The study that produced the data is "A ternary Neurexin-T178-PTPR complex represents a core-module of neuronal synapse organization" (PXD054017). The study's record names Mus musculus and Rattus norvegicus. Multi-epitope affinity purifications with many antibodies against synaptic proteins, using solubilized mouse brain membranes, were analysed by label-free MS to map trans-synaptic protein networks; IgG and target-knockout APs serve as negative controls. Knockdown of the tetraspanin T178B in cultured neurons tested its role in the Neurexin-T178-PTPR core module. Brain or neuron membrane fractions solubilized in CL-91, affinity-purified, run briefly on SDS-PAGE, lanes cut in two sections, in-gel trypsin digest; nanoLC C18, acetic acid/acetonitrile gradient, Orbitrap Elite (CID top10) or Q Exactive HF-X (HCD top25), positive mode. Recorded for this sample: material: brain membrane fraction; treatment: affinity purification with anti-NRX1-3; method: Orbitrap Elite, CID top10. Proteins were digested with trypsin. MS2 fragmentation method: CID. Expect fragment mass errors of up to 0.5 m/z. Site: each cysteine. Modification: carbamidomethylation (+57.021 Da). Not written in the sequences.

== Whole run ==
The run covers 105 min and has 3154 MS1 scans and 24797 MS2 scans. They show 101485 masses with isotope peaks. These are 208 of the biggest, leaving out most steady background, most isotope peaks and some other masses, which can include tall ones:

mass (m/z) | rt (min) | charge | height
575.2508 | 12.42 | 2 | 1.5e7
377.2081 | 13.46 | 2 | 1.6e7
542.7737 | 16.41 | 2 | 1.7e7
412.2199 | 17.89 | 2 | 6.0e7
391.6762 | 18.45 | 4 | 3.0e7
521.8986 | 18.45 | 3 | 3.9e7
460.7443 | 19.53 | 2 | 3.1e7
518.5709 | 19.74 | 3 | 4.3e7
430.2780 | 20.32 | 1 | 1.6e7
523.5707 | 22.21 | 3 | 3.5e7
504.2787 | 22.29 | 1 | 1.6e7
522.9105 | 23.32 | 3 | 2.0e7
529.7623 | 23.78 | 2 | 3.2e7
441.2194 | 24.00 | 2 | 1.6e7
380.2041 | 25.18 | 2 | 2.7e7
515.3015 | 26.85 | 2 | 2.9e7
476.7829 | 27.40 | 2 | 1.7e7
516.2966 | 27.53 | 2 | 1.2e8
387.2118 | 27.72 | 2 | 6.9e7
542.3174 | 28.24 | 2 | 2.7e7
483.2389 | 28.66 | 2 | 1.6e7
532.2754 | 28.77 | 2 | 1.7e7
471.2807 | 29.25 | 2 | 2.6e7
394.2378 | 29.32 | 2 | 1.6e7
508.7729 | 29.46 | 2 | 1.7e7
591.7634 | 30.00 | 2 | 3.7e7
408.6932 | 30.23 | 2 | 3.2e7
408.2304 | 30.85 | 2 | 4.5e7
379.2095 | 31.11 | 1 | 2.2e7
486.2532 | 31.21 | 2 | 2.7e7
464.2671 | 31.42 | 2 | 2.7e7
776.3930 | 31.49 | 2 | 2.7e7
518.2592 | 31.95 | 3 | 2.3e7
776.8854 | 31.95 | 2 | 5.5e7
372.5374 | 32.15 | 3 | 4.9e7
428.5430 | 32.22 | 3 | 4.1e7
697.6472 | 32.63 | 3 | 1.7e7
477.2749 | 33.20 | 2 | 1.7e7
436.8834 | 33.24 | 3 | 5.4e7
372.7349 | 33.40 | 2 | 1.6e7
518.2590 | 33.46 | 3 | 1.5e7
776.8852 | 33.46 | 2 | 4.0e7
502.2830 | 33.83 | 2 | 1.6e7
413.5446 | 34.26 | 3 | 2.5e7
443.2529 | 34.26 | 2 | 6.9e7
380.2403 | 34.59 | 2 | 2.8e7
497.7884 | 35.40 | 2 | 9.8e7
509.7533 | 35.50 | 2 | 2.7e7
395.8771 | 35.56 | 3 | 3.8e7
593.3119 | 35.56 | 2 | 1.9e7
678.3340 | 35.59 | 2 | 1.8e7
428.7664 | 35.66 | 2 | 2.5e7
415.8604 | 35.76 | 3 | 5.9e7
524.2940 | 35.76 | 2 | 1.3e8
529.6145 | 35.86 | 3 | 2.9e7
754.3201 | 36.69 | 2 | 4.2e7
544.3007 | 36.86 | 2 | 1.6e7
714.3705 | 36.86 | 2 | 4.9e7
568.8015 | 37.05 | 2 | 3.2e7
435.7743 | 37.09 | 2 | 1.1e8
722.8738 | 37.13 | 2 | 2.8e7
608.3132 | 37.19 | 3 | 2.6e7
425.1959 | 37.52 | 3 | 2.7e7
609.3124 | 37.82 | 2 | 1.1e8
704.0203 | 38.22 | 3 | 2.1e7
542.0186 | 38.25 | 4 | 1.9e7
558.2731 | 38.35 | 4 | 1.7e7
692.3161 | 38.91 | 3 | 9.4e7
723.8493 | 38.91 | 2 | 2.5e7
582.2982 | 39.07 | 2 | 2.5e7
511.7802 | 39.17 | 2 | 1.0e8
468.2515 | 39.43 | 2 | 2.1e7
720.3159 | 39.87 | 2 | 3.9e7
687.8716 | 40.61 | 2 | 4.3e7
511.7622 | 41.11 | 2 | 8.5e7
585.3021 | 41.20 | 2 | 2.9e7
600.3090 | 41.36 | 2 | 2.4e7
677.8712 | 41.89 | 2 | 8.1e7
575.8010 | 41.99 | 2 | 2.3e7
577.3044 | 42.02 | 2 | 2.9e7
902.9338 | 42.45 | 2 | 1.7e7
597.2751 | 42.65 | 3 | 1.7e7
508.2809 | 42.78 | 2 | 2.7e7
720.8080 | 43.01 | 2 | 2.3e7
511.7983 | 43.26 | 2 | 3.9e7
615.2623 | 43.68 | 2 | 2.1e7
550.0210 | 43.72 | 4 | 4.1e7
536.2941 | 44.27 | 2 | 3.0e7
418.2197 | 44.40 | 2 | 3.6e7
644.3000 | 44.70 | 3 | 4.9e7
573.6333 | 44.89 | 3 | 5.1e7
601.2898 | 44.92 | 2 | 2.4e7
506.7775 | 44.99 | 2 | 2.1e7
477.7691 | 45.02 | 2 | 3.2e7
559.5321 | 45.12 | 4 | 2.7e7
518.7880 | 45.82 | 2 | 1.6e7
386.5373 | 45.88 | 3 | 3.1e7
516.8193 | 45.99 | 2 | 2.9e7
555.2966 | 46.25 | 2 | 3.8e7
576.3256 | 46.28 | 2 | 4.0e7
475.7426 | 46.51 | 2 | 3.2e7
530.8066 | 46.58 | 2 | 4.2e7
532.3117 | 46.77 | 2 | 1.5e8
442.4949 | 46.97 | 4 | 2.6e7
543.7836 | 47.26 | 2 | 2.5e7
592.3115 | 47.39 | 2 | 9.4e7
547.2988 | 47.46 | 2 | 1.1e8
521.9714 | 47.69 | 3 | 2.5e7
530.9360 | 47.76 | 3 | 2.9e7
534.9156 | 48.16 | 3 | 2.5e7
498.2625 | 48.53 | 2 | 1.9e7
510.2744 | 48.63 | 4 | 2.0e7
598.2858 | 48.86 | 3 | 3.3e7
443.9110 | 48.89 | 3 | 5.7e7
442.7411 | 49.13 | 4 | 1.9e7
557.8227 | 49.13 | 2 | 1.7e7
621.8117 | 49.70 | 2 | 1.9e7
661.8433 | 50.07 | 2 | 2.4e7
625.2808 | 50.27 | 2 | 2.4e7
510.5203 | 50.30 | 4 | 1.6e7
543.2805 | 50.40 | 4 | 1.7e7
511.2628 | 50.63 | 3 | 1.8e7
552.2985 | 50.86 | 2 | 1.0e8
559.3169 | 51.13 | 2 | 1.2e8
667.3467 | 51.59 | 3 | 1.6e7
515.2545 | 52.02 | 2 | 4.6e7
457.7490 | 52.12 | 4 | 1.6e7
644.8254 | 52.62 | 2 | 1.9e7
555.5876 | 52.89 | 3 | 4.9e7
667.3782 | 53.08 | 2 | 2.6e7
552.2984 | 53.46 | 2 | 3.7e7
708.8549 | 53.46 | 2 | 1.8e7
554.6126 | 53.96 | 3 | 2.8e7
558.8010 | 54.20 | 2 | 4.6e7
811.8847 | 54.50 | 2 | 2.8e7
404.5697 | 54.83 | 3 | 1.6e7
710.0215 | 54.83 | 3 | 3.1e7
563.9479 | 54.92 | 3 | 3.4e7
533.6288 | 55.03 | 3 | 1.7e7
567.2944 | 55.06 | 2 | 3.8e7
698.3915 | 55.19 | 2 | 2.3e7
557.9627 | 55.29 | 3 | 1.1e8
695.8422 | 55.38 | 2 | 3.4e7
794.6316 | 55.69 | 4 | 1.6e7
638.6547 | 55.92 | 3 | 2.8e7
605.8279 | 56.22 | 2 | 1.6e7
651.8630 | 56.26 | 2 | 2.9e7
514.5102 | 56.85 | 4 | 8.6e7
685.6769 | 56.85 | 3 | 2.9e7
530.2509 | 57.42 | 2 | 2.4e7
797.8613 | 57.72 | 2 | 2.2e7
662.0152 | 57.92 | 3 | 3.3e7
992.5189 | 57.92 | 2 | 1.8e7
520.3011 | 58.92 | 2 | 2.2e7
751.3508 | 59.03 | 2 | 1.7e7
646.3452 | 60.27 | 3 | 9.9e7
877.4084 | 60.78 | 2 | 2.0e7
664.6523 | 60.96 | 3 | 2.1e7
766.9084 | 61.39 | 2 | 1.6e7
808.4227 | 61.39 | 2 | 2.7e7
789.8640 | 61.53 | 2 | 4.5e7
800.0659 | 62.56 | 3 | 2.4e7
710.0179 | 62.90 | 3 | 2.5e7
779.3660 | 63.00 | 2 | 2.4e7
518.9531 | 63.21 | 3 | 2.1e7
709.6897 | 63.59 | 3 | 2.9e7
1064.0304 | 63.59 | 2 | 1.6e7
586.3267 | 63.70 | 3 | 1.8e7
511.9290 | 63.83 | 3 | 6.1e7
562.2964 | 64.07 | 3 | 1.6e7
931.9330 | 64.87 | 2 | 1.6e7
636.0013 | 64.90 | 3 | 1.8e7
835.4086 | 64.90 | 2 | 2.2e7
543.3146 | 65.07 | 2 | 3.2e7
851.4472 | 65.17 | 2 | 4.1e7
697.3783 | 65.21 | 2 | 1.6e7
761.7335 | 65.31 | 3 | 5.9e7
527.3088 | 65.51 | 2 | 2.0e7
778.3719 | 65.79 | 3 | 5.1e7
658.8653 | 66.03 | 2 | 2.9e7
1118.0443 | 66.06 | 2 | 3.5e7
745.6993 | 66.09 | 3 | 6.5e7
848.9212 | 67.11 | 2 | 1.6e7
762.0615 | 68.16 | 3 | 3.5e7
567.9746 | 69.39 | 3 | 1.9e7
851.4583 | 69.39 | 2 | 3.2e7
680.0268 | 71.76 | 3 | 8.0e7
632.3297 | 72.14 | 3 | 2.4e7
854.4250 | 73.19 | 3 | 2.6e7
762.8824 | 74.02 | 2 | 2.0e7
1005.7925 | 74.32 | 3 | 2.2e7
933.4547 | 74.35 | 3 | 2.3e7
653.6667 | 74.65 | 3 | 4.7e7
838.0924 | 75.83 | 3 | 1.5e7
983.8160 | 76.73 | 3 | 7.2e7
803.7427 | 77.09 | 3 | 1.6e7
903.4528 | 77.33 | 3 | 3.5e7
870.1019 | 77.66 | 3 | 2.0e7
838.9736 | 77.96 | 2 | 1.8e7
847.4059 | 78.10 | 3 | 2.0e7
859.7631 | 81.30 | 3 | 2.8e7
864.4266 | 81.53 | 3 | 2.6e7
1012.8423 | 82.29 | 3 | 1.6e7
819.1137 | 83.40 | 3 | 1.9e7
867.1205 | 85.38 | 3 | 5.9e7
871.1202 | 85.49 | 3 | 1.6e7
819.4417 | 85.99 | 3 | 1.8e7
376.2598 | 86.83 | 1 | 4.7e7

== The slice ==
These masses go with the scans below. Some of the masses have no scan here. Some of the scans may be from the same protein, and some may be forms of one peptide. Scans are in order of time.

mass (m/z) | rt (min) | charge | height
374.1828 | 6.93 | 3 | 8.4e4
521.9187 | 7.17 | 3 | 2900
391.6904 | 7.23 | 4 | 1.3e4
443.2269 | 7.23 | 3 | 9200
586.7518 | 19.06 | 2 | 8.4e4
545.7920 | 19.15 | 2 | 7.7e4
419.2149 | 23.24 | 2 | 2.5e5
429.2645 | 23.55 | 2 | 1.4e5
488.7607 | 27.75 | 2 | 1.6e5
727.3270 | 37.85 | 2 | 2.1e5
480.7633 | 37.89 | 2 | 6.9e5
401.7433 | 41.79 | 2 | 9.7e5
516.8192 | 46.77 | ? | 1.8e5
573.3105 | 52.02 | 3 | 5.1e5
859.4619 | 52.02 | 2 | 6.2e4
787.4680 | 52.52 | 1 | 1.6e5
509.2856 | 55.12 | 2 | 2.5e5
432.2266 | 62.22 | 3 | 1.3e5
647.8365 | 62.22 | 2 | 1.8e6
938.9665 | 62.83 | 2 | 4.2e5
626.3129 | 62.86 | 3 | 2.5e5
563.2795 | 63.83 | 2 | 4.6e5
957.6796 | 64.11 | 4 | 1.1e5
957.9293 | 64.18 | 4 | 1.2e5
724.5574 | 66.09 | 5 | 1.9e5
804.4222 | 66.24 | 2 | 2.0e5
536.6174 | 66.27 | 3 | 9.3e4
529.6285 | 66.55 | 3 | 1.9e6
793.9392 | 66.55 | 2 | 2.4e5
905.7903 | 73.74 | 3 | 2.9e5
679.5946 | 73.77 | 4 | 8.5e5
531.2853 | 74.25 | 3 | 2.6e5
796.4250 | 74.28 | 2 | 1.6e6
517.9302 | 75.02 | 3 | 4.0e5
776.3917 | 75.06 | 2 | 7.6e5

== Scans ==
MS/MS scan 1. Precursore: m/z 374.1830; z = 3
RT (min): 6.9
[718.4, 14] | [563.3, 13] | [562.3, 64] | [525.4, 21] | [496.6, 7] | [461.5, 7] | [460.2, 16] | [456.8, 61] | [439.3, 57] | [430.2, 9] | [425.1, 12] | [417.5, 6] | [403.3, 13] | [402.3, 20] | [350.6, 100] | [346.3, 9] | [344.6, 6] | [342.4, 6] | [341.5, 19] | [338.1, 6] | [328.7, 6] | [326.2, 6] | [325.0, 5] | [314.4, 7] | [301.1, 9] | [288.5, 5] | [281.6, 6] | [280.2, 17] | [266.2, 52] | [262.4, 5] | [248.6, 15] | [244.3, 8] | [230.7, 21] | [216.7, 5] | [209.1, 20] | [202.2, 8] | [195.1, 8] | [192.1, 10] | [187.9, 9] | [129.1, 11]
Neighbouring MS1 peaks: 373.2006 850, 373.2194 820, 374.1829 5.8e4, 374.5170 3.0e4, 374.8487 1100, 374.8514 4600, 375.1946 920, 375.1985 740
Candidates, best first:
- AHGHGVCTGPK | firm
Protein: Junctophilin-3 (Jph3, Q9ET77)
Fragment ions:
209.1 → b(2)
230.7 → b(5)(2+)
244.3 → y(2)
266.2 → b(3)
280.2 → b(6)(2+)
281.6 → y(5)(2+)
301.1 → y(3)
350.6 → y(10)(3+)
402.3 → y(4)
439.3 → b(9)(2+)
456.8 → y(9)(2+)
460.2 → b(5)
525.4 → y(10)(2+)
562.3 → y(5)
563.3 → y(5) isotope
718.4 → y(7)

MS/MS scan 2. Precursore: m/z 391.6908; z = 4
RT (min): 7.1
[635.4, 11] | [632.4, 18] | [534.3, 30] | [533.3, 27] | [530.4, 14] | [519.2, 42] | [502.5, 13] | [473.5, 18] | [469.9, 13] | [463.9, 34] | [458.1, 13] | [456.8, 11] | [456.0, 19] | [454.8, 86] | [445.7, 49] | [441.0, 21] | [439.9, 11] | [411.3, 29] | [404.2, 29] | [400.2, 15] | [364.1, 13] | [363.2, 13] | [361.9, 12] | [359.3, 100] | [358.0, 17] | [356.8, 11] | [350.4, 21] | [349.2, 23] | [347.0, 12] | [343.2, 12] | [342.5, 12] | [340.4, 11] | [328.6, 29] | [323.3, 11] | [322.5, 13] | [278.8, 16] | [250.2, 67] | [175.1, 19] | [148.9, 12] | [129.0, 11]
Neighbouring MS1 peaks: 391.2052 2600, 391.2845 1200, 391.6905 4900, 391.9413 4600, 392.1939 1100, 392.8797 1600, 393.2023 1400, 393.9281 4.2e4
Candidates, best first:
- RRADGPPASHDGGDR | firm
Protein: TBC1 domain family member 10B (Tbc1d10b, Q8BHL3)
Fragment ions:
129.0 → a(1)
175.1 → y(1)
250.2 → b(4)(2+)
278.8 → b(5)(2+)
347.0 → y(3)
404.2 → y(4)
411.3 → b(8)(2+)
445.7 → b(9)-H2O(2+)
454.8 → b(9)(2+)
519.2 → y(5)
533.3 → y(11)(2+)
635.4 → b(6)-H2O

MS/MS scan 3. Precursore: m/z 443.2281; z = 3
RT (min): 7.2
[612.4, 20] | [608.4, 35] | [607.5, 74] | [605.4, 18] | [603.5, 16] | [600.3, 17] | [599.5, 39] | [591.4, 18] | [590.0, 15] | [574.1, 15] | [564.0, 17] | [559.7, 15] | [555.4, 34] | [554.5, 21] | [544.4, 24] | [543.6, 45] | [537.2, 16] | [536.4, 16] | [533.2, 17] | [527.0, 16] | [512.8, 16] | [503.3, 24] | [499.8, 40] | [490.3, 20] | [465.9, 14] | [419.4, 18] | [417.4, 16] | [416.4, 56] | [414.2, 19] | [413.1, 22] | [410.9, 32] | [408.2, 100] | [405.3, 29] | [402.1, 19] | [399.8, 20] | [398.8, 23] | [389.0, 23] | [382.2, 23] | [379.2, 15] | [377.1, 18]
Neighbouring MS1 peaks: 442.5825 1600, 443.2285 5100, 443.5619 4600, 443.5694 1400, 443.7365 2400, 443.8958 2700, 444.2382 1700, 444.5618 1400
Candidates, best first: unidentified

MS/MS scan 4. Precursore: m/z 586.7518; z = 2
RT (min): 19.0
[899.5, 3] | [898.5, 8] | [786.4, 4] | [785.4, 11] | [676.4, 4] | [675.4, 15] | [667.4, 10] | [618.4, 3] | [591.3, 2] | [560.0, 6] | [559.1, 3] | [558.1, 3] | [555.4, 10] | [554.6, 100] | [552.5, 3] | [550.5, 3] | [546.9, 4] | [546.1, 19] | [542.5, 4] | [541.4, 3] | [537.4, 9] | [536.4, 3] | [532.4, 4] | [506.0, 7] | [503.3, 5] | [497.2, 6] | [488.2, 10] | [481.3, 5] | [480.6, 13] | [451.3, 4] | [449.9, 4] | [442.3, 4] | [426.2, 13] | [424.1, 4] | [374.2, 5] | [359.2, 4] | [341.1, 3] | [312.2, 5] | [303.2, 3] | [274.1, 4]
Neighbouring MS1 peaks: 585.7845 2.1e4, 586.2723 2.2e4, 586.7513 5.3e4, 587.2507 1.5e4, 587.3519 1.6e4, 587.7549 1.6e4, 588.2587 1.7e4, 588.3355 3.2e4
Candidates, best first:
- (-17.03)-QCSM(+15.99)IQNHR | firm
Protein: Leucine-rich repeat transmembrane neuronal protein 2 (Lrrtm2, Q8BGA3)
Fragment ions:
312.2 → y(2)
341.1 → b(3)-H2O
359.2 → b(3)
426.2 → y(3)
451.3 → y(7)(2+)
488.2 → b(4)-H2O
537.4 → y(4)-NH3
591.3 → a(5)
667.4 → y(5)

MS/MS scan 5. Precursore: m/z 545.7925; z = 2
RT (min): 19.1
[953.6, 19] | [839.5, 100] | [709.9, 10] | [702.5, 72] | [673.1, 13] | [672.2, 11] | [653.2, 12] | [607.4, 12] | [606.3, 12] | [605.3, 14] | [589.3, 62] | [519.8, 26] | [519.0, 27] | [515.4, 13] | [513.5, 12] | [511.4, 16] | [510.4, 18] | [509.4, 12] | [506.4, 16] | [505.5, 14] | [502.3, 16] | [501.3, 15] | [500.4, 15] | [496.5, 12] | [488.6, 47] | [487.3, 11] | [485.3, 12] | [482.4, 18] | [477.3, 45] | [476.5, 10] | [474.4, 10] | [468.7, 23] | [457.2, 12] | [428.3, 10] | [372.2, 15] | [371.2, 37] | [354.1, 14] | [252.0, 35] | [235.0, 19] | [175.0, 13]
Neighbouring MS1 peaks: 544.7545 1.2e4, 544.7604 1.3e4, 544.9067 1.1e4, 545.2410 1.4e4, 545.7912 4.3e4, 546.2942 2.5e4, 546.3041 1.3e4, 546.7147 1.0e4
Candidates, best first:
- HNHITALER | firm
Protein: Leucine-rich repeat transmembrane neuronal protein 2 (Lrrtm2, Q8BGA3)
Fragment ions:
175.0 → y(1)
235.0 → b(2)-NH3
252.0 → b(2)
371.2 → b(3)-H2O
477.3 → y(8)(2+)
485.3 → b(4)-NH3
502.3 → b(4)
589.3 → y(5)
702.5 → y(6)
839.5 → y(7)
953.6 → y(8)

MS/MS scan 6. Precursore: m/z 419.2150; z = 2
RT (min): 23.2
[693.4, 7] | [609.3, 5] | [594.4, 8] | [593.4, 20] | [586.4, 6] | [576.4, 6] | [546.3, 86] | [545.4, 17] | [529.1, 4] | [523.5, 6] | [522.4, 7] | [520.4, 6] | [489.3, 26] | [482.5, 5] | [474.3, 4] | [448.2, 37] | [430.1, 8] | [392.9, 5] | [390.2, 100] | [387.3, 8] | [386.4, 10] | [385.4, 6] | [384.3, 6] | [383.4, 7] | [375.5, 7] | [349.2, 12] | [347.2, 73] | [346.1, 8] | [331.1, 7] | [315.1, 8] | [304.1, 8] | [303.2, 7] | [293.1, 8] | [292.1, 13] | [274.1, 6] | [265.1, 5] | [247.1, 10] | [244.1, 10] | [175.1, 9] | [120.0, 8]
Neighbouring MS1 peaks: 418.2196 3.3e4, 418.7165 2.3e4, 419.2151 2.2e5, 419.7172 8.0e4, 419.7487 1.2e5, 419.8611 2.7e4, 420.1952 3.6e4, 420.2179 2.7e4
Candidates, best first:
- SGFGVSQR | firm
Protein: Junctophilin-3 (Jph3, Q9ET77)
Fragment ions:
120.0 → imm(F)
175.1 → y(1)
274.1 → b(3)-H2O
292.1 → b(3)
303.2 → y(2)
331.1 → b(4)-H2O
347.2 → y(6)(2+)
349.2 → b(4)
390.2 → y(3)
448.2 → b(5)
489.3 → y(4)
546.3 → y(5)
693.4 → y(6)

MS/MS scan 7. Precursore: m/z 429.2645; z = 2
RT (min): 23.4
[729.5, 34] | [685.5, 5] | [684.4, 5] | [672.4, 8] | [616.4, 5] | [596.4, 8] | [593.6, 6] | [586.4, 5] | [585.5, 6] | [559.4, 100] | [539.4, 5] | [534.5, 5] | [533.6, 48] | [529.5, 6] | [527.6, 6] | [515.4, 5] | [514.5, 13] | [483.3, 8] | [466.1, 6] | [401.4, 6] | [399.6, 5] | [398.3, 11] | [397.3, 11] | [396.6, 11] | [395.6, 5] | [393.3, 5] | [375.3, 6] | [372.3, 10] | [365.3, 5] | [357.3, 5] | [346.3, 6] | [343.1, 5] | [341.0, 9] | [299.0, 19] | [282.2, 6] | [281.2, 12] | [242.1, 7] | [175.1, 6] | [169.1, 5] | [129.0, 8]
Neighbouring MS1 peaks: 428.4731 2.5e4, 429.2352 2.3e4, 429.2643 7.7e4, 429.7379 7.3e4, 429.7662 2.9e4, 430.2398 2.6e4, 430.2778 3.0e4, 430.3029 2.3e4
Candidates, best first:
- KGIPSSLR | good
Protein: TBC1 domain family member 10B (Tbc1d10b, Q8BHL3)
Fragment ions:
169.1 → b(2)-NH3
175.1 → y(1)
281.2 → b(3)-H2O
357.3 → y(3)-H2O
365.3 → y(7)(2+)
375.3 → y(3)
483.3 → b(5)
559.4 → y(5)
672.4 → y(6)
729.5 → y(7)

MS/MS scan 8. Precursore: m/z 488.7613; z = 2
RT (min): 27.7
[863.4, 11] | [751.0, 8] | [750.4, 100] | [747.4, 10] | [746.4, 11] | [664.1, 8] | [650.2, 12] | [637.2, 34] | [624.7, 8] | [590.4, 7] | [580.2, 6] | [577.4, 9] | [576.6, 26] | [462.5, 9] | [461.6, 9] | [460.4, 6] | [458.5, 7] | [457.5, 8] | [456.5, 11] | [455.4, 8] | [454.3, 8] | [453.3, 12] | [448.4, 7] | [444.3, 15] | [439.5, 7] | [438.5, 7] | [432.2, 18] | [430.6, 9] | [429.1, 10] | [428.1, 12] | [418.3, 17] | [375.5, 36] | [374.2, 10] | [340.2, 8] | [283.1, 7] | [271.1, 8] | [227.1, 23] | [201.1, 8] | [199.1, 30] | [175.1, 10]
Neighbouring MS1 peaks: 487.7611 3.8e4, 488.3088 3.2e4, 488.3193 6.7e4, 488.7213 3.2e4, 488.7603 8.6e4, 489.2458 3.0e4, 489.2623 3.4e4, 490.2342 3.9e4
Candidates, best first:
- ILLM(+15.99)DNNK | good
Protein: Leucine-rich repeat transmembrane neuronal protein 2 (Lrrtm2, Q8BGA3)
Fragment ions:
199.1 → a(2)
227.1 → b(2)
340.2 → b(3)
375.5 → y(6)(2+)
432.2 → y(7)(2+)
637.2 → y(5)
750.4 → y(6)
863.4 → y(7)

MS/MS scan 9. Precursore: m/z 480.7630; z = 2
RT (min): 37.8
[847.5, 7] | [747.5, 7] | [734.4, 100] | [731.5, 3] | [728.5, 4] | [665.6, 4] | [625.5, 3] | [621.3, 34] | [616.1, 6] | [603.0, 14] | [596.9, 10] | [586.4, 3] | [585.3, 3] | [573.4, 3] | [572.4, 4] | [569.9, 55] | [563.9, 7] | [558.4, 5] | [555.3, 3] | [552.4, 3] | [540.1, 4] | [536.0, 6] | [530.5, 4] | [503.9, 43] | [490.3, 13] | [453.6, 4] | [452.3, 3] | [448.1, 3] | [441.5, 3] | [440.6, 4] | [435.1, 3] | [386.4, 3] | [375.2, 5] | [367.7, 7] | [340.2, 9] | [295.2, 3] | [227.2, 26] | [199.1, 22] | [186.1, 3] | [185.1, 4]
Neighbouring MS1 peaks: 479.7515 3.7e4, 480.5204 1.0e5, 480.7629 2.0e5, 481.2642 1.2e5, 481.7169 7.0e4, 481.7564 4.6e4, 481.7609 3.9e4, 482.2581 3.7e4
Relative to scan 8, the neutral mass is about 16.00 Da lighter. Shared peaks include that scan's b(2) and b(3). Moved by the same mass, divided by the ion's charge: that scan's y(5) to 621.3, y(6) to 734.4, y(6)(2+) to 367.7, y(7) to 847.5.
Candidates, best first:
- ILLMDNNK | firm
Protein: Leucine-rich repeat transmembrane neuronal protein 2 (Lrrtm2, Q8BGA3)
Fragment ions:
199.1 → a(2)
227.2 → b(2)
340.2 → b(3)
367.7 → y(6)(2+)
375.2 → y(3)
490.3 → y(4)
558.4 → a(5)
586.4 → b(5)
621.3 → y(5)
734.4 → y(6)
847.5 → y(7)

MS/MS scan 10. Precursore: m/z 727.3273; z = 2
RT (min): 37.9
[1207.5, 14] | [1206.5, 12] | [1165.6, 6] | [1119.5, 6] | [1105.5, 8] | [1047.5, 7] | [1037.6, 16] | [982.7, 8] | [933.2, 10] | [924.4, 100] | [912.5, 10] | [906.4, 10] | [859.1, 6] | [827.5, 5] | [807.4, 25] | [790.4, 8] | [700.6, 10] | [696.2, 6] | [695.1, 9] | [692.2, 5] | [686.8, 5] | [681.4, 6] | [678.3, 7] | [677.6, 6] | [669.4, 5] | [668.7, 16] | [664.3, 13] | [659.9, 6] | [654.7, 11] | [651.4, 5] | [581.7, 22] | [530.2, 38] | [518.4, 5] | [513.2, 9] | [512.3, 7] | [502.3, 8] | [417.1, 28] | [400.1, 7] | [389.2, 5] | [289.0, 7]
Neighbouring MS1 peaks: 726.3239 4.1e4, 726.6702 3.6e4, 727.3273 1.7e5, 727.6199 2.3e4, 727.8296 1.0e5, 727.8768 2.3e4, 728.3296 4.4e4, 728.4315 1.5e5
Candidates, best first:
- CQQLPYKECEV | firm
Protein: Leucine-rich repeat transmembrane neuronal protein 2 (Lrrtm2, Q8BGA3)
Fragment ions:
289.0 → b(2)
400.1 → b(3)-NH3
417.1 → b(3)
502.3 → a(4)
512.3 → b(4)-H2O
513.2 → b(4)-NH3
530.2 → b(4)
664.3 → y(5)
790.4 → b(6)
827.5 → y(6)
906.4 → y(7)-H2O
924.4 → y(7)
1037.6 → y(8)
1047.5 → b(8)
1165.6 → y(9)
1207.5 → b(9)

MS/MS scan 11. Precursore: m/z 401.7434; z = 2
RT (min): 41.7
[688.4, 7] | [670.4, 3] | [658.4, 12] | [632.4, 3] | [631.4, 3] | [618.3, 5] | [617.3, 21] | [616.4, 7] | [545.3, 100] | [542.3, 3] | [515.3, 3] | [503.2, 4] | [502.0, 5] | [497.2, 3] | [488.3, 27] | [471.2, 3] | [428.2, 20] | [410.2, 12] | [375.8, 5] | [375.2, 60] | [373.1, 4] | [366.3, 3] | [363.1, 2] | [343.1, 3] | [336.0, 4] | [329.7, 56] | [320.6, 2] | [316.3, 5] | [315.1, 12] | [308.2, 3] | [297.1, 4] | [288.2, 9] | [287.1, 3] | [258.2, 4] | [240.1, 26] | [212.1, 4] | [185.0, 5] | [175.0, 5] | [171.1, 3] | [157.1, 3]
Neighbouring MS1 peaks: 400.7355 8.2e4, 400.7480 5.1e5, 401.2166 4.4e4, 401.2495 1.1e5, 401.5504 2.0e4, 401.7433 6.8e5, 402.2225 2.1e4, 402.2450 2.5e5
Candidates, best first:
- GSLGLSLR | firm
Protein: Leucine-rich repeat transmembrane neuronal protein 2 (Lrrtm2, Q8BGA3)
Fragment ions:
157.1 → y(1)-H2O
175.0 → y(1)
240.1 → b(3)-H2O
258.2 → b(3)
288.2 → y(2)
297.1 → b(4)-H2O
315.1 → b(4)
329.7 → y(6)(2+)
375.2 → y(3)
410.2 → b(5)-H2O
428.2 → b(5)
471.2 → y(4)-NH3
488.3 → y(4)
497.2 → b(6)-H2O
515.3 → b(6)
545.3 → y(5)
658.4 → y(6)

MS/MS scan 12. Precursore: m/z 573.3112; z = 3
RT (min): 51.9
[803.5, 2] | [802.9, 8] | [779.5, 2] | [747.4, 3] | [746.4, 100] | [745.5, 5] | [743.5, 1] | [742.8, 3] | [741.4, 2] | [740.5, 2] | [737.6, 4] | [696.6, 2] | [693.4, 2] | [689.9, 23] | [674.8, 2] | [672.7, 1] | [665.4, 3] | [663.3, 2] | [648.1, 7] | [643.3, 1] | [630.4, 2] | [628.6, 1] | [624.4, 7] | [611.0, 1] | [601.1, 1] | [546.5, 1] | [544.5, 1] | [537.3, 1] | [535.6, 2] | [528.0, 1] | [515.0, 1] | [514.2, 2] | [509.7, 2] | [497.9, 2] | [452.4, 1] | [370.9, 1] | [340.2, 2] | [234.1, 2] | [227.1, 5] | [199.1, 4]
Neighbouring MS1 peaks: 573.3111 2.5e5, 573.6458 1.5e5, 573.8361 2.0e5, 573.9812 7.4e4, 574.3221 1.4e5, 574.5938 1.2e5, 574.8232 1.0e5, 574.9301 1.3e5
Against scan 9, the neutral mass is about 757.40 Da heavier. The peaks in common include that scan's b(2) and b(3). Moved by the same mass, divided by the ion's charge: scan 9's y(6)(2+) to 746.4 (y(13)(2+) here).
Candidates, best first:
- ILLMDNNKLNSLDSK | firm
Protein: Leucine-rich repeat transmembrane neuronal protein 2 (Lrrtm2, Q8BGA3)
Fragment ions:
199.1 → a(2)
227.1 → b(2)
340.2 → b(3)
497.9 → y(13)(3+)
624.4 → y(11)(2+)
663.3 → y(6)
689.9 → y(12)(2+)
742.8 → b(13)(2+)
746.4 → y(13)(2+)
802.9 → y(14)(2+)

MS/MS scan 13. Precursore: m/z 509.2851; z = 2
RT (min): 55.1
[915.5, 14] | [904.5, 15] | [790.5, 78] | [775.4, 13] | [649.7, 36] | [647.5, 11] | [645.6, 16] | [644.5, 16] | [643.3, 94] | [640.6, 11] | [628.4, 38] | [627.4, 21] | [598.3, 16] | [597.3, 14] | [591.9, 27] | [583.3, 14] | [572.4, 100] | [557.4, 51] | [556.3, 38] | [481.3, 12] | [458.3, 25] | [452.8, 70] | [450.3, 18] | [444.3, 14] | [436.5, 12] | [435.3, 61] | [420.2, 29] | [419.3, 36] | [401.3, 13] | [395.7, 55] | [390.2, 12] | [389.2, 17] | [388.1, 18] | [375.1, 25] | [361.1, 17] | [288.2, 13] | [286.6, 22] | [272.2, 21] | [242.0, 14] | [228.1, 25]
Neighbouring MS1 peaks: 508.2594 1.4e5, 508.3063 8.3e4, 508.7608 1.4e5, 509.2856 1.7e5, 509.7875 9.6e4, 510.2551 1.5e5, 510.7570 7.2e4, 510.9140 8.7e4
Candidates, best first:
- INFAHFLR | firm
Protein: Leucine-rich repeat transmembrane neuronal protein 2 (Lrrtm2, Q8BGA3)
Fragment ions:
228.1 → b(2)
286.6 → y(4)(2+)
288.2 → y(2)
375.1 → b(3)
395.7 → y(6)(2+)
435.3 → y(3)
452.8 → y(7)(2+)
572.4 → y(4)
583.3 → b(5)
643.3 → y(5)
644.5 → y(5) isotope
790.5 → y(6)
904.5 → y(7)

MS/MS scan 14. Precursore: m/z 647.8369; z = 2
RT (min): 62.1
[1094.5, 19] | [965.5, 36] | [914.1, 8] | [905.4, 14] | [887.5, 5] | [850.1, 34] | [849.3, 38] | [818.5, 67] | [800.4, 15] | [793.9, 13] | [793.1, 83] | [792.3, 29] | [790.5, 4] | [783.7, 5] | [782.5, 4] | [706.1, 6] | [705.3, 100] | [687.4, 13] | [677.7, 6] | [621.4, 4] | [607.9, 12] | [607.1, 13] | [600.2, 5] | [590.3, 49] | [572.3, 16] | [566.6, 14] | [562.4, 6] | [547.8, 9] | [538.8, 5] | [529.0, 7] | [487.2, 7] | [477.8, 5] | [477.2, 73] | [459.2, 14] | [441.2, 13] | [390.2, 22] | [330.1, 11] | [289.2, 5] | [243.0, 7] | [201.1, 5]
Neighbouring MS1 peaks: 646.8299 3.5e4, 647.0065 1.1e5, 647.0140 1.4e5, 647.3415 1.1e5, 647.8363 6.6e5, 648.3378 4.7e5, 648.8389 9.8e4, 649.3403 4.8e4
Candidates, best first:
- SLEFLDLSTNR | firm
Protein: Leucine-rich repeat transmembrane neuronal protein 2 (Lrrtm2, Q8BGA3)
Fragment ions:
201.1 → b(2)
289.2 → y(2)
330.1 → b(3)
390.2 → y(3)
459.2 → b(4)-H2O or y(4)-H2O
477.2 → y(4) or b(4)
538.8 → y(9)-H2O(2+)
547.8 → y(9)(2+)
562.4 → a(5)
572.3 → b(5)-H2O or y(5)-H2O
590.3 → y(5)
687.4 → y(6)-H2O or b(6)-H2O
705.3 → y(6)
790.5 → a(7)
800.4 → b(7)-H2O or y(7)-H2O
818.5 → y(7)
887.5 → b(8)-H2O
905.4 → b(8)
965.5 → y(8)
1094.5 → y(9)

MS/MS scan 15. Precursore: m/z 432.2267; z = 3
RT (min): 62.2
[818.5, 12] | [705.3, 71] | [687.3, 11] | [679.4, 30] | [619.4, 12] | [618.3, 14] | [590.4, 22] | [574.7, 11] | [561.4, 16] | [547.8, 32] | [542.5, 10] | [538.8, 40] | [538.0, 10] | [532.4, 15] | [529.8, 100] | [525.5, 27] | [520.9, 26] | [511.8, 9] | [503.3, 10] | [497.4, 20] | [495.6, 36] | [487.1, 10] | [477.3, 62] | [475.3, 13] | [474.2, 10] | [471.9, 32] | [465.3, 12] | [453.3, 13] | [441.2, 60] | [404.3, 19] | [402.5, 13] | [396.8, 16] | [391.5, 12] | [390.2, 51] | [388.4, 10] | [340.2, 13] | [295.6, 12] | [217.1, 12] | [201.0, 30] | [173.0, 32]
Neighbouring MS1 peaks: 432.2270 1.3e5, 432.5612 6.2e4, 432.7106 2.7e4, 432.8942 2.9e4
Same neutral mass as scan 14, in a different charge state and at about the same time. Recurring here: that scan's b(2), y(3) and y(9)(2+).
Candidates, best first:
- SLEFLDLSTNR | firm
Protein: Leucine-rich repeat transmembrane neuronal protein 2 (Lrrtm2, Q8BGA3)
Fragment ions:
173.0 → a(2)
201.0 → b(2)
295.6 → y(5)(2+) or b(5)(2+)
390.2 → y(3)
453.3 → b(8)(2+)
477.3 → y(4) or b(4)
547.8 → y(9)(2+)
590.4 → y(5) or b(5)
705.3 → y(6) or b(6)
818.5 → y(7) or b(7)

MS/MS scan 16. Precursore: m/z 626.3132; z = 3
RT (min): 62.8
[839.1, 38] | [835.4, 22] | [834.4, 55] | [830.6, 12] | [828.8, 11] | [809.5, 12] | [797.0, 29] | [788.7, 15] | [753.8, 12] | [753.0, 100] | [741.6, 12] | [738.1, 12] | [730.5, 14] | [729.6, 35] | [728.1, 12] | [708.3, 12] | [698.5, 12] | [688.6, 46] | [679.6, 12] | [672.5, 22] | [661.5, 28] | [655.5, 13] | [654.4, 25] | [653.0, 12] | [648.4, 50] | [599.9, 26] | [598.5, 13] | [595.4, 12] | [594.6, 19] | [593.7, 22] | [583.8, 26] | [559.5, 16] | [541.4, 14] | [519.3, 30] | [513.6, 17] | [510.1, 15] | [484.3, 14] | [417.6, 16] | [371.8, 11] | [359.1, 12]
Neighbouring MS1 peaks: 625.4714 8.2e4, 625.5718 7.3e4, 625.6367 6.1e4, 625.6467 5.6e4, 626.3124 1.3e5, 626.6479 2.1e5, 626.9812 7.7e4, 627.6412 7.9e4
Candidates, best first:
- SLTTVGLSGNLWECSPR | firm
Protein: Leucine-rich repeat transmembrane neuronal protein 2 (Lrrtm2, Q8BGA3)
Fragment ions:
359.1 → y(3)
519.3 → y(4)
648.4 → y(5)
654.4 → b(7)-H2O
655.5 → b(7)-H2O isotope
672.5 → b(7)
688.6 → y(12)(2+)
738.1 → y(13)(2+)
788.7 → y(14)(2+)
834.4 → y(6)
835.4 → y(6) isotope
839.1 → y(15)(2+)

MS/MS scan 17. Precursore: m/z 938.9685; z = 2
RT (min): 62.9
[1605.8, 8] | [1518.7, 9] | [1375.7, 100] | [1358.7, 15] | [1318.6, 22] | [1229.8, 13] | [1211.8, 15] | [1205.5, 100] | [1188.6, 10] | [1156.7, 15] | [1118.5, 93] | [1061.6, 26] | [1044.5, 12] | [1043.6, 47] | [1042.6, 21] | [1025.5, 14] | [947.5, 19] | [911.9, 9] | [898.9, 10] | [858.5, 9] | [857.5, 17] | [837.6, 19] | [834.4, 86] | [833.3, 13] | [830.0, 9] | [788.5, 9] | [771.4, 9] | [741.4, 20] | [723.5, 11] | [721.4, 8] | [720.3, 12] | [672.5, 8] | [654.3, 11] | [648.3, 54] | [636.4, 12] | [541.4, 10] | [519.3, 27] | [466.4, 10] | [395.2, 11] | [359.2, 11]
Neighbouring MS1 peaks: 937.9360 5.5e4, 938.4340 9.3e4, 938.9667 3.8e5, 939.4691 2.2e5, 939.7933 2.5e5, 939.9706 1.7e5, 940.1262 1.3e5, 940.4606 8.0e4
Same neutral mass as scan 16, at another charge and at about the same time. The peaks in common include scan 16's b(7), y(3), y(4), y(5) and y(6).
Candidates, best first:
- SLTTVGLSGNLWECSPR | firm
Protein: Leucine-rich repeat transmembrane neuronal protein 2 (Lrrtm2, Q8BGA3)
Fragment ions:
359.2 → y(3)
519.3 → y(4)
541.4 → b(6)-H2O
648.3 → y(5)
654.3 → b(7)-H2O
672.5 → b(7)
741.4 → b(8)-H2O
788.5 → y(14)(2+) or a(9)
830.0 → y(15)-H2O(2+)
834.4 → y(6)
947.5 → y(7)
1025.5 → b(11)-H2O
1043.6 → b(11)
1061.6 → y(8)
1118.5 → y(9)
1188.6 → y(10)-NH3
1205.5 → y(10)
1211.8 → b(12)-H2O
1229.8 → b(12)
1318.6 → y(11)
1358.7 → b(13)
1375.7 → y(12)
1518.7 → b(14)
1605.8 → b(15)

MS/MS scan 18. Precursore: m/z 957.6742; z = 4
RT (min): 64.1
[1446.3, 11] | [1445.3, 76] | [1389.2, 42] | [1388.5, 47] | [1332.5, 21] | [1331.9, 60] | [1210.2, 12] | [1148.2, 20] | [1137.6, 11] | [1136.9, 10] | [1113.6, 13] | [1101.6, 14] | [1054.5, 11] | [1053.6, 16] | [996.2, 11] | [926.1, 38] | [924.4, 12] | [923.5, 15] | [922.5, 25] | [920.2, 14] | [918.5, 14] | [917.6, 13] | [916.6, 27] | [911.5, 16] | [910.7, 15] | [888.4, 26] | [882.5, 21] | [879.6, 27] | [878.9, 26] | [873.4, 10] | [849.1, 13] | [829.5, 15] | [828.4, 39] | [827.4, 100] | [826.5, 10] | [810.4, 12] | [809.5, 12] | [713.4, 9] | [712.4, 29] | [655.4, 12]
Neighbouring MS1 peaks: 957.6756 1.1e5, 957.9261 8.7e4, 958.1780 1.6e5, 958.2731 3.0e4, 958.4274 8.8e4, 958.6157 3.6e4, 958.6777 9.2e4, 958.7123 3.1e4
Candidates, best first:
- LHMSNMSDQGPYNEYEPTHEGPFIIIN(+0.98)GYGQCK | fair
Protein: Leucine-rich repeat transmembrane neuronal protein 2 (Lrrtm2, Q8BGA3), if the peptide is right
Fragment ions:
655.4 → y(5)
712.4 → y(6)
713.4 → y(6) isotope
827.4 → y(7)
828.4 → y(7) isotope
888.4 → b(23)(3+) or a(8)
922.5 → y(8)-H2O
926.1 → b(24)(3+)
1053.6 → y(9)
1054.5 → y(9) isotope
1101.6 → b(10)
1331.9 → b(23)(2+)
1388.5 → b(24)(2+)

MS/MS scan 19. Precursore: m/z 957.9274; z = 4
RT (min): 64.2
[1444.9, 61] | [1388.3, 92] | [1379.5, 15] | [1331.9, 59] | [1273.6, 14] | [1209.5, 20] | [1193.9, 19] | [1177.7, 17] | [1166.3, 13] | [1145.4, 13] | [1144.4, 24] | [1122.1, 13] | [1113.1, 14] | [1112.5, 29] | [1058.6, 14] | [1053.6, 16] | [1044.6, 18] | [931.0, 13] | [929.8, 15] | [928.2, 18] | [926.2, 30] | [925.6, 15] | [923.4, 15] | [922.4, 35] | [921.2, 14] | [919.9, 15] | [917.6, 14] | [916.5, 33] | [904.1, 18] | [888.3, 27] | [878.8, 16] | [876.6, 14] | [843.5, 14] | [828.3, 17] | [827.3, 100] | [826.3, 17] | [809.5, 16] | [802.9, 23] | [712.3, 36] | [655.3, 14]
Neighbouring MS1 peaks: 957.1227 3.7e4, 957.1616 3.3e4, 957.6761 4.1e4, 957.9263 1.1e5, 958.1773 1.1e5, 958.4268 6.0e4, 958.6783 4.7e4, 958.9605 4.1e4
Candidates, best first:
- LHMSNMSDQGPYNEYEPTHEGPFIIIN(+0.98)GYGQCK via the M+1 peak | good
Protein: Leucine-rich repeat transmembrane neuronal protein 2 (Lrrtm2, Q8BGA3)
Fragment ions:
655.3 → y(5)
712.3 → y(6)
802.9 → b(14)(2+)
809.5 → y(7)-H2O
827.3 → y(7)
828.3 → y(7) isotope
916.5 → b(8)
917.6 → b(8) isotope
922.4 → y(8)-H2O
923.4 → y(8)-H2O isotope
1044.6 → b(9)
1053.6 → y(9)
1112.5 → y(19)(2+)
1209.5 → b(21)(2+)
1331.9 → b(23)(2+)
1388.3 → b(24)(2+)
1444.9 → b(25)(2+)

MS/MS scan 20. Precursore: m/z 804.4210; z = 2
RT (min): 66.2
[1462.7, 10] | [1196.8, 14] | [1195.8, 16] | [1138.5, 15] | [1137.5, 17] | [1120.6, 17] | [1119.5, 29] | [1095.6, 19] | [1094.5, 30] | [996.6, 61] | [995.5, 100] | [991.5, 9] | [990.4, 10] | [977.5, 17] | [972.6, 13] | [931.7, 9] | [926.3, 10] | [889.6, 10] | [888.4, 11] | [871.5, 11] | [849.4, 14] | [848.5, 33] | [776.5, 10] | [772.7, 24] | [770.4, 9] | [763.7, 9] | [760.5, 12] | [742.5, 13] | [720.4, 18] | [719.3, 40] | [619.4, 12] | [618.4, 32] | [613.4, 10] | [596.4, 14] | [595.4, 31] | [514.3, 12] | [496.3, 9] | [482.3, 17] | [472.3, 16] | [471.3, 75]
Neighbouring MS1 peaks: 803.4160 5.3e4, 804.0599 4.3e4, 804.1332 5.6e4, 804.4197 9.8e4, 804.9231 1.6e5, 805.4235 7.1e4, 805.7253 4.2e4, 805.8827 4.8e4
Candidates, best first:
- AIDLTVFETM(+15.99)PNLK | firm
Protein: Leucine-rich repeat transmembrane neuronal protein 2 (Lrrtm2, Q8BGA3)
Fragment ions:
471.3 → y(4)
472.3 → y(4) isotope
496.3 → b(5)-H2O
514.3 → b(5)
595.4 → b(6)-H2O
596.4 → b(6)-H2O isotope
613.4 → b(6)
618.4 → y(5)
619.4 → y(5) isotope
719.3 → y(6)
720.4 → y(6) isotope
742.5 → b(7)-H2O
760.5 → b(7)
848.5 → y(7)
849.4 → y(7) isotope
871.5 → b(8)-H2O
977.5 → y(8)-H2O
990.4 → b(9)
995.5 → y(8)
996.6 → y(8) isotope
1094.5 → y(9)
1095.6 → y(9) isotope
1119.5 → b(10)-H2O
1120.6 → b(10)-H2O isotope
1137.5 → b(10)
1138.5 → b(10) isotope

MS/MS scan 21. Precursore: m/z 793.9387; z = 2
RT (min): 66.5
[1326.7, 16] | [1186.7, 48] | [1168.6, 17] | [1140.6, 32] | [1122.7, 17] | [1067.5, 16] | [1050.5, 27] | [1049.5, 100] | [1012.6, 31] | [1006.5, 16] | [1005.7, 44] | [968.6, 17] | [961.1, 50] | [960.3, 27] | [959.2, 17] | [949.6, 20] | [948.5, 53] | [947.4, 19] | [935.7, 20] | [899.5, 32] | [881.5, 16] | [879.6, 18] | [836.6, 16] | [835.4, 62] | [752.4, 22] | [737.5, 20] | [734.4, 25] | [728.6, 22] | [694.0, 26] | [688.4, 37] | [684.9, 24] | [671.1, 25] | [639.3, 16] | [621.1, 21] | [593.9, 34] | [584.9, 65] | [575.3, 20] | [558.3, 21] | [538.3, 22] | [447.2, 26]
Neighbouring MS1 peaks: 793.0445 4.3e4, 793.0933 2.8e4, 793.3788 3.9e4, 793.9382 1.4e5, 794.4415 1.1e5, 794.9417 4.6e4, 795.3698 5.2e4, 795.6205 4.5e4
Candidates, best first:
- LSSLHTLFLQWNK | firm
Protein: Leucine-rich repeat transmembrane neuronal protein 2 (Lrrtm2, Q8BGA3)
Fragment ions:
447.2 → y(3)
538.3 → b(5)
558.3 → y(4)-NH3
575.3 → y(4)
593.9 → y(9)(2+)
639.3 → b(6)
684.9 → y(11)-H2O(2+)
688.4 → y(5)
694.0 → y(11)(2+)
734.4 → b(7)-H2O
737.5 → y(12)(2+)
752.4 → b(7)
835.4 → y(6)
836.6 → y(6) isotope
881.5 → b(8)-H2O
899.5 → b(8)
948.5 → y(7)
949.6 → y(7) isotope
1012.6 → b(9)
1049.5 → y(8)
1050.5 → y(8) isotope
1122.7 → b(10)-H2O
1140.6 → b(10)
1168.6 → y(9)-H2O
1186.7 → y(9)
1326.7 → b(11)

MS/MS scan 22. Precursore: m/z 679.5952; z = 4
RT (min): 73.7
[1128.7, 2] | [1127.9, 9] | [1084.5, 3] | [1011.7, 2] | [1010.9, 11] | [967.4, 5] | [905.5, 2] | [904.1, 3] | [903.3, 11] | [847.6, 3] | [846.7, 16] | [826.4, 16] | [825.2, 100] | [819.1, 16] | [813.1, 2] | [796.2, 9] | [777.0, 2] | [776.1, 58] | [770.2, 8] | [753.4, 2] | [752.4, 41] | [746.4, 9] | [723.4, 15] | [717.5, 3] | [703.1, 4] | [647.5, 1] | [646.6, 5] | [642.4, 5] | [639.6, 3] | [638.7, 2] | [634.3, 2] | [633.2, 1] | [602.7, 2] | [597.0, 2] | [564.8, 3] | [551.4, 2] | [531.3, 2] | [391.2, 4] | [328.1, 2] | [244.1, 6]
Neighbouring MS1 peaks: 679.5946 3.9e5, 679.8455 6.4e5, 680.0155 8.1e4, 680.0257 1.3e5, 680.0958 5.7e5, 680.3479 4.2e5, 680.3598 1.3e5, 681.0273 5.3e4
Candidates, best first:
- DQFASFSQLTWLHLDHNQISTVK | firm
Protein: Leucine-rich repeat transmembrane neuronal protein 2 (Lrrtm2, Q8BGA3)
Fragment ions:
244.1 → b(2)
391.2 → b(3)
564.8 → y(14)(3+)
646.6 → y(11)(2+)
703.1 → y(12)(2+)
723.4 → y(18)(3+)
746.4 → y(19)-H2O(3+) or y(19)-NH3(3+)
752.4 → y(19)(3+)
776.1 → y(20)(3+)
796.2 → y(13)(2+)
819.1 → y(21)-H2O(3+) or y(21)-NH3(3+)
825.2 → y(21)(3+)
846.7 → y(14)(2+)
903.3 → y(15)(2+)
967.4 → y(16)(2+)
1010.9 → y(17)(2+)
1127.9 → y(19)(2+)

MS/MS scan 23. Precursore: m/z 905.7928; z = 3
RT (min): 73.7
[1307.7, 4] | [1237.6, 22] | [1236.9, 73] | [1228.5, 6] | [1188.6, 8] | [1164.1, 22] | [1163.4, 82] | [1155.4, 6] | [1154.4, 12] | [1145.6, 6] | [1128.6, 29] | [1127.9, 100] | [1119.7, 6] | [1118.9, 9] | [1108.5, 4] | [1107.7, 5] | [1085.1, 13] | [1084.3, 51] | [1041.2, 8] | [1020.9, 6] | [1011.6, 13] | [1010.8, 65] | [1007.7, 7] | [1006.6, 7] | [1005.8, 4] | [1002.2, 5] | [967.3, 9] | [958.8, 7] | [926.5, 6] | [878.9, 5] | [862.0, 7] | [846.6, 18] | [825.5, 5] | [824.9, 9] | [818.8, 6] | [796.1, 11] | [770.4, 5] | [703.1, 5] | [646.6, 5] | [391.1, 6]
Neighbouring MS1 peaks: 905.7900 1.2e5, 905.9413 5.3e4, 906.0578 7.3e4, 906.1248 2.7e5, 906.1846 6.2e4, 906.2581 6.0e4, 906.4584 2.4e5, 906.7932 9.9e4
Same neutral mass as scan 22, in a different charge state and at about the same time. Shared peaks include that scan's b(3), y(13)(2+), y(14)(2+), y(16)(2+), y(17)(2+), y(19)(2+) and y(21)(3+).
Candidates, best first:
- DQFASFSQLTWLHLDHNQISTVK | firm
Protein: Leucine-rich repeat transmembrane neuronal protein 2 (Lrrtm2, Q8BGA3)
Fragment ions:
391.1 → b(3)
796.1 → y(13)(2+)
824.9 → y(21)(3+)
846.6 → y(14)(2+)
926.5 → y(8)
967.3 → y(16)(2+)
1010.8 → y(17)(2+)
1020.9 → b(17)(2+)
1041.2 → y(9)
1084.3 → y(18)(2+)
1118.9 → y(19)-H2O(2+) or y(19)-NH3(2+)
1127.9 → y(19)(2+)
1154.4 → y(10)
1155.4 → y(10) isotope
1163.4 → y(20)(2+)
1236.9 → y(21)(2+)

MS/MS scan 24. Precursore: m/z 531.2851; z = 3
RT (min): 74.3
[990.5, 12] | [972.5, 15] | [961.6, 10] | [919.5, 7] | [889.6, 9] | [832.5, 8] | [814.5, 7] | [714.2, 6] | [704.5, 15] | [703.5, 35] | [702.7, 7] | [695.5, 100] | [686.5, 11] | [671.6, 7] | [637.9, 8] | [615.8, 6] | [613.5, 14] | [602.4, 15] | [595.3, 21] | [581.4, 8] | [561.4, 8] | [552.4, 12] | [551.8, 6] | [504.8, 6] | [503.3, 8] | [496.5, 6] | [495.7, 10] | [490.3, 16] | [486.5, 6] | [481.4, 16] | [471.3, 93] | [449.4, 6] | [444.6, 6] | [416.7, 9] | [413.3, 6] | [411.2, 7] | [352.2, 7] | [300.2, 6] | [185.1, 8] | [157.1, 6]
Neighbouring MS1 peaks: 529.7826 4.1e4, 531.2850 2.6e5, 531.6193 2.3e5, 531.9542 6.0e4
Relative to scan 20, this peptide measures about 15.99 Da lighter. The peaks in common include scan 20's b(6), b(9) and y(4). Moved by the same mass: that scan's y(5) to 602.4, y(6) to 703.5, y(7) to 832.5.
Candidates, best first:
- AIDLTVFETMPNLK | firm
Protein: Leucine-rich repeat transmembrane neuronal protein 2 (Lrrtm2, Q8BGA3)
Fragment ions:
157.1 → a(2)
185.1 → b(2)
300.2 → b(3)
352.2 → y(6)(2+)
413.3 → b(4)
416.7 → y(7)(2+)
471.3 → y(4)
481.4 → y(8)-H2O(2+)
490.3 → y(8)(2+)
495.7 → b(9)(2+)
552.4 → b(10)-H2O(2+)
561.4 → b(10)(2+)
581.4 → y(10)-H2O(2+)
602.4 → y(5)
613.5 → b(6)
637.9 → y(11)-H2O(2+)
686.5 → y(6)-NH3
695.5 → y(12)-H2O(2+)
703.5 → y(6)
814.5 → y(7)-H2O
832.5 → y(7)
889.6 → b(8)
972.5 → b(9)-H2O
990.5 → b(9)

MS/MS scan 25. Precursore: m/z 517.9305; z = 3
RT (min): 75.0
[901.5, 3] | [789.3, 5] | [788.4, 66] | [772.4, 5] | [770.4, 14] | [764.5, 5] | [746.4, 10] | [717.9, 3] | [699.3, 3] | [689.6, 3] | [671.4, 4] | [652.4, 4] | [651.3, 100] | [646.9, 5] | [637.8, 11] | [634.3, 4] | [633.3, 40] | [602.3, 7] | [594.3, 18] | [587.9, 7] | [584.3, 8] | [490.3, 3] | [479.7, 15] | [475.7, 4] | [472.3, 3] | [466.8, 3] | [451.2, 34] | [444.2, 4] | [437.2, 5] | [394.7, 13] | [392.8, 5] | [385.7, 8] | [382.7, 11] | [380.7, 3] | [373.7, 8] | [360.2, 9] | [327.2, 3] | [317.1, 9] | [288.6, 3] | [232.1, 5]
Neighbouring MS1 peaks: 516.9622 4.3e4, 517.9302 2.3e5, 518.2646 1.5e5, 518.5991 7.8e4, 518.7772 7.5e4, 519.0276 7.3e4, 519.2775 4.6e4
Candidates, best first:
- VCALASWLGSFQGR | firm
Protein: Leucine-rich repeat transmembrane neuronal protein 2 (Lrrtm2, Q8BGA3)
Fragment ions:
360.2 → y(3)
373.7 → y(7)-H2O(2+)
382.7 → y(7)(2+)
385.7 → b(7)-H2O(2+)
394.7 → b(7)(2+)
444.2 → b(4)
451.2 → b(8)(2+)
475.7 → y(8)(2+)
479.7 → b(9)(2+)
490.3 → y(4)-NH3
584.3 → b(6)-H2O
587.9 → b(11)-H2O(2+)
594.3 → y(5)
602.3 → b(6)
633.3 → y(6)-H2O
637.8 → y(12)-H2O(2+)
646.9 → y(12)(2+)
651.3 → y(6)
652.4 → y(6) isotope
689.6 → b(13)(2+)
717.9 → y(13)-H2O(2+)
746.4 → y(7)-H2O
764.5 → y(7)
770.4 → b(7)-H2O
788.4 → b(7)
789.3 → b(7) isotope
901.5 → b(8)

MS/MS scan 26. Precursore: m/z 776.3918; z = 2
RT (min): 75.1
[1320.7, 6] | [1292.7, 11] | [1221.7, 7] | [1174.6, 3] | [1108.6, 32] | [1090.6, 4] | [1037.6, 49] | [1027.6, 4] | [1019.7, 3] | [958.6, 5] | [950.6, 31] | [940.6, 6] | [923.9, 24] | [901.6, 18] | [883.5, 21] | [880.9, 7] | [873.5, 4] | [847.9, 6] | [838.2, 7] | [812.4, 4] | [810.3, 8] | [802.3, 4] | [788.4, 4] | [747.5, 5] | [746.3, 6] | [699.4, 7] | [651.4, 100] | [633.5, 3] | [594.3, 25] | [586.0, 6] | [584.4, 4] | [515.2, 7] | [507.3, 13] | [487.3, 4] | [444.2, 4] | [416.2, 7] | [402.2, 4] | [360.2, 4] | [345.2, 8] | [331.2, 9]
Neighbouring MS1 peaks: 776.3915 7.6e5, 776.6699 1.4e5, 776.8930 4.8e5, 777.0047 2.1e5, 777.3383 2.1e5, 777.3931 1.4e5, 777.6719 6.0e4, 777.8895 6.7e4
Same neutral mass as scan 25, in a different charge state and at about the same time. The peaks in common include scan 25's b(4), b(7), b(8), y(3), y(5) and y(6).
Candidates, best first:
- VCALASWLGSFQGR | firm
Protein: Leucine-rich repeat transmembrane neuronal protein 2 (Lrrtm2, Q8BGA3)
Fragment ions:
331.2 → b(3)
360.2 → y(3)
416.2 → a(4)
444.2 → b(4)
487.3 → a(5)
507.3 → y(4)
515.2 → b(5)
584.4 → b(6)-H2O
594.3 → y(5)
633.5 → y(6)-H2O
651.4 → y(6)
788.4 → b(7)
873.5 → a(8)
883.5 → b(8)-H2O
901.6 → b(8)
940.6 → b(9)-H2O
950.6 → y(8)
958.6 → b(9)
1019.7 → y(9)-H2O
1027.6 → b(10)-H2O
1037.6 → y(9)
1090.6 → y(10)-H2O
1108.6 → y(10)
1174.6 → b(11)-H2O
1221.7 → y(11)
1292.7 → y(12)
1320.7 → b(12)

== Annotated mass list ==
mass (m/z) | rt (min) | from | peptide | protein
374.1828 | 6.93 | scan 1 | AHGHGVCTGPK | Jph3
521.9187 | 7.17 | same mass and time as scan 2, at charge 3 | RRADGPPASHDGGDR | Tbc1d10b
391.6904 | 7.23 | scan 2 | RRADGPPASHDGGDR | Tbc1d10b
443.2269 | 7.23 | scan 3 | unassigned | -
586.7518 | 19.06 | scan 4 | (-17.03)-QCSM(+15.99)IQNHR | Lrrtm2
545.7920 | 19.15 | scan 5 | HNHITALER | Lrrtm2
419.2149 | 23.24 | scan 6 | SGFGVSQR | Jph3
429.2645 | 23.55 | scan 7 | KGIPSSLR | Tbc1d10b
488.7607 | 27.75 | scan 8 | ILLM(+15.99)DNNK | Lrrtm2
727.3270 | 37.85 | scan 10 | CQQLPYKECEV | Lrrtm2
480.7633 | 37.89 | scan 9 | ILLMDNNK | Lrrtm2
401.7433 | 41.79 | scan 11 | GSLGLSLR | Lrrtm2
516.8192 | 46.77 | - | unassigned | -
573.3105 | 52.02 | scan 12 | ILLMDNNKLNSLDSK | Lrrtm2
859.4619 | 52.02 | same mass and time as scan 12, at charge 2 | ILLMDNNKLNSLDSK | Lrrtm2
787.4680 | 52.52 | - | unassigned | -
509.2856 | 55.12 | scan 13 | INFAHFLR | Lrrtm2
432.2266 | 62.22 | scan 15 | SLEFLDLSTNR | Lrrtm2
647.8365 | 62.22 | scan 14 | SLEFLDLSTNR | Lrrtm2
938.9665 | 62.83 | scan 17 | SLTTVGLSGNLWECSPR | Lrrtm2
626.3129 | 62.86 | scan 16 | SLTTVGLSGNLWECSPR | Lrrtm2
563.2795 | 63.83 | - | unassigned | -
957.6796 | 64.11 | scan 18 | LHMSNMSDQGPYNEYEPTHEGPFIIIN(+0.98)GYGQCK (uncertain) | Lrrtm2, if the peptide is right
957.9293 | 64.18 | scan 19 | LHMSNMSDQGPYNEYEPTHEGPFIIIN(+0.98)GYGQCK via the M+1 peak | Lrrtm2
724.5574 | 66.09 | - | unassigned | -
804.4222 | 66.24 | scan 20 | AIDLTVFETM(+15.99)PNLK | Lrrtm2
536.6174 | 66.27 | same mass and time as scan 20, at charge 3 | AIDLTVFETM(+15.99)PNLK | Lrrtm2
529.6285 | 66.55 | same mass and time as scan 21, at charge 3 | LSSLHTLFLQWNK | Lrrtm2
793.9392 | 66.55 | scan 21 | LSSLHTLFLQWNK | Lrrtm2
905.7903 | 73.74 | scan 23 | DQFASFSQLTWLHLDHNQISTVK | Lrrtm2
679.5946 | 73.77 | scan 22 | DQFASFSQLTWLHLDHNQISTVK | Lrrtm2
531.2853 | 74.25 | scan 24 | AIDLTVFETMPNLK | Lrrtm2
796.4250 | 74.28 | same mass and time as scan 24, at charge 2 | AIDLTVFETMPNLK | Lrrtm2
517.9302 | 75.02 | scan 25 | VCALASWLGSFQGR | Lrrtm2
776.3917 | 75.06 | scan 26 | VCALASWLGSFQGR | Lrrtm2

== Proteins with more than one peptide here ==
- Scans 1 and 6: 2 peptides of Junctophilin-3 (Jph3, Q9ET77). These scans cover residues 24-34 and 298-305 of its 744 residues.
- Scans 2 and 7: 2 peptides of TBC1 domain family member 10B (Tbc1d10b, Q8BHL3). These scans cover residues 345-352 and 773-787 of its 798 residues.
- Scans 4, 5, 8, 9, 10, 11, 12, 13, 14, 15, 16, 17, 19, 20, 21, 22, 23, 24, 25 and 26: 14 peptides of Leucine-rich repeat transmembrane neuronal protein 2 (Lrrtm2, Q8BGA3). These scans cover residues 62-101, 182-192, 220-240, 267-295, 302-332, 456-464 and 472-515 of its 515 residues. Scan 18 may belong here too.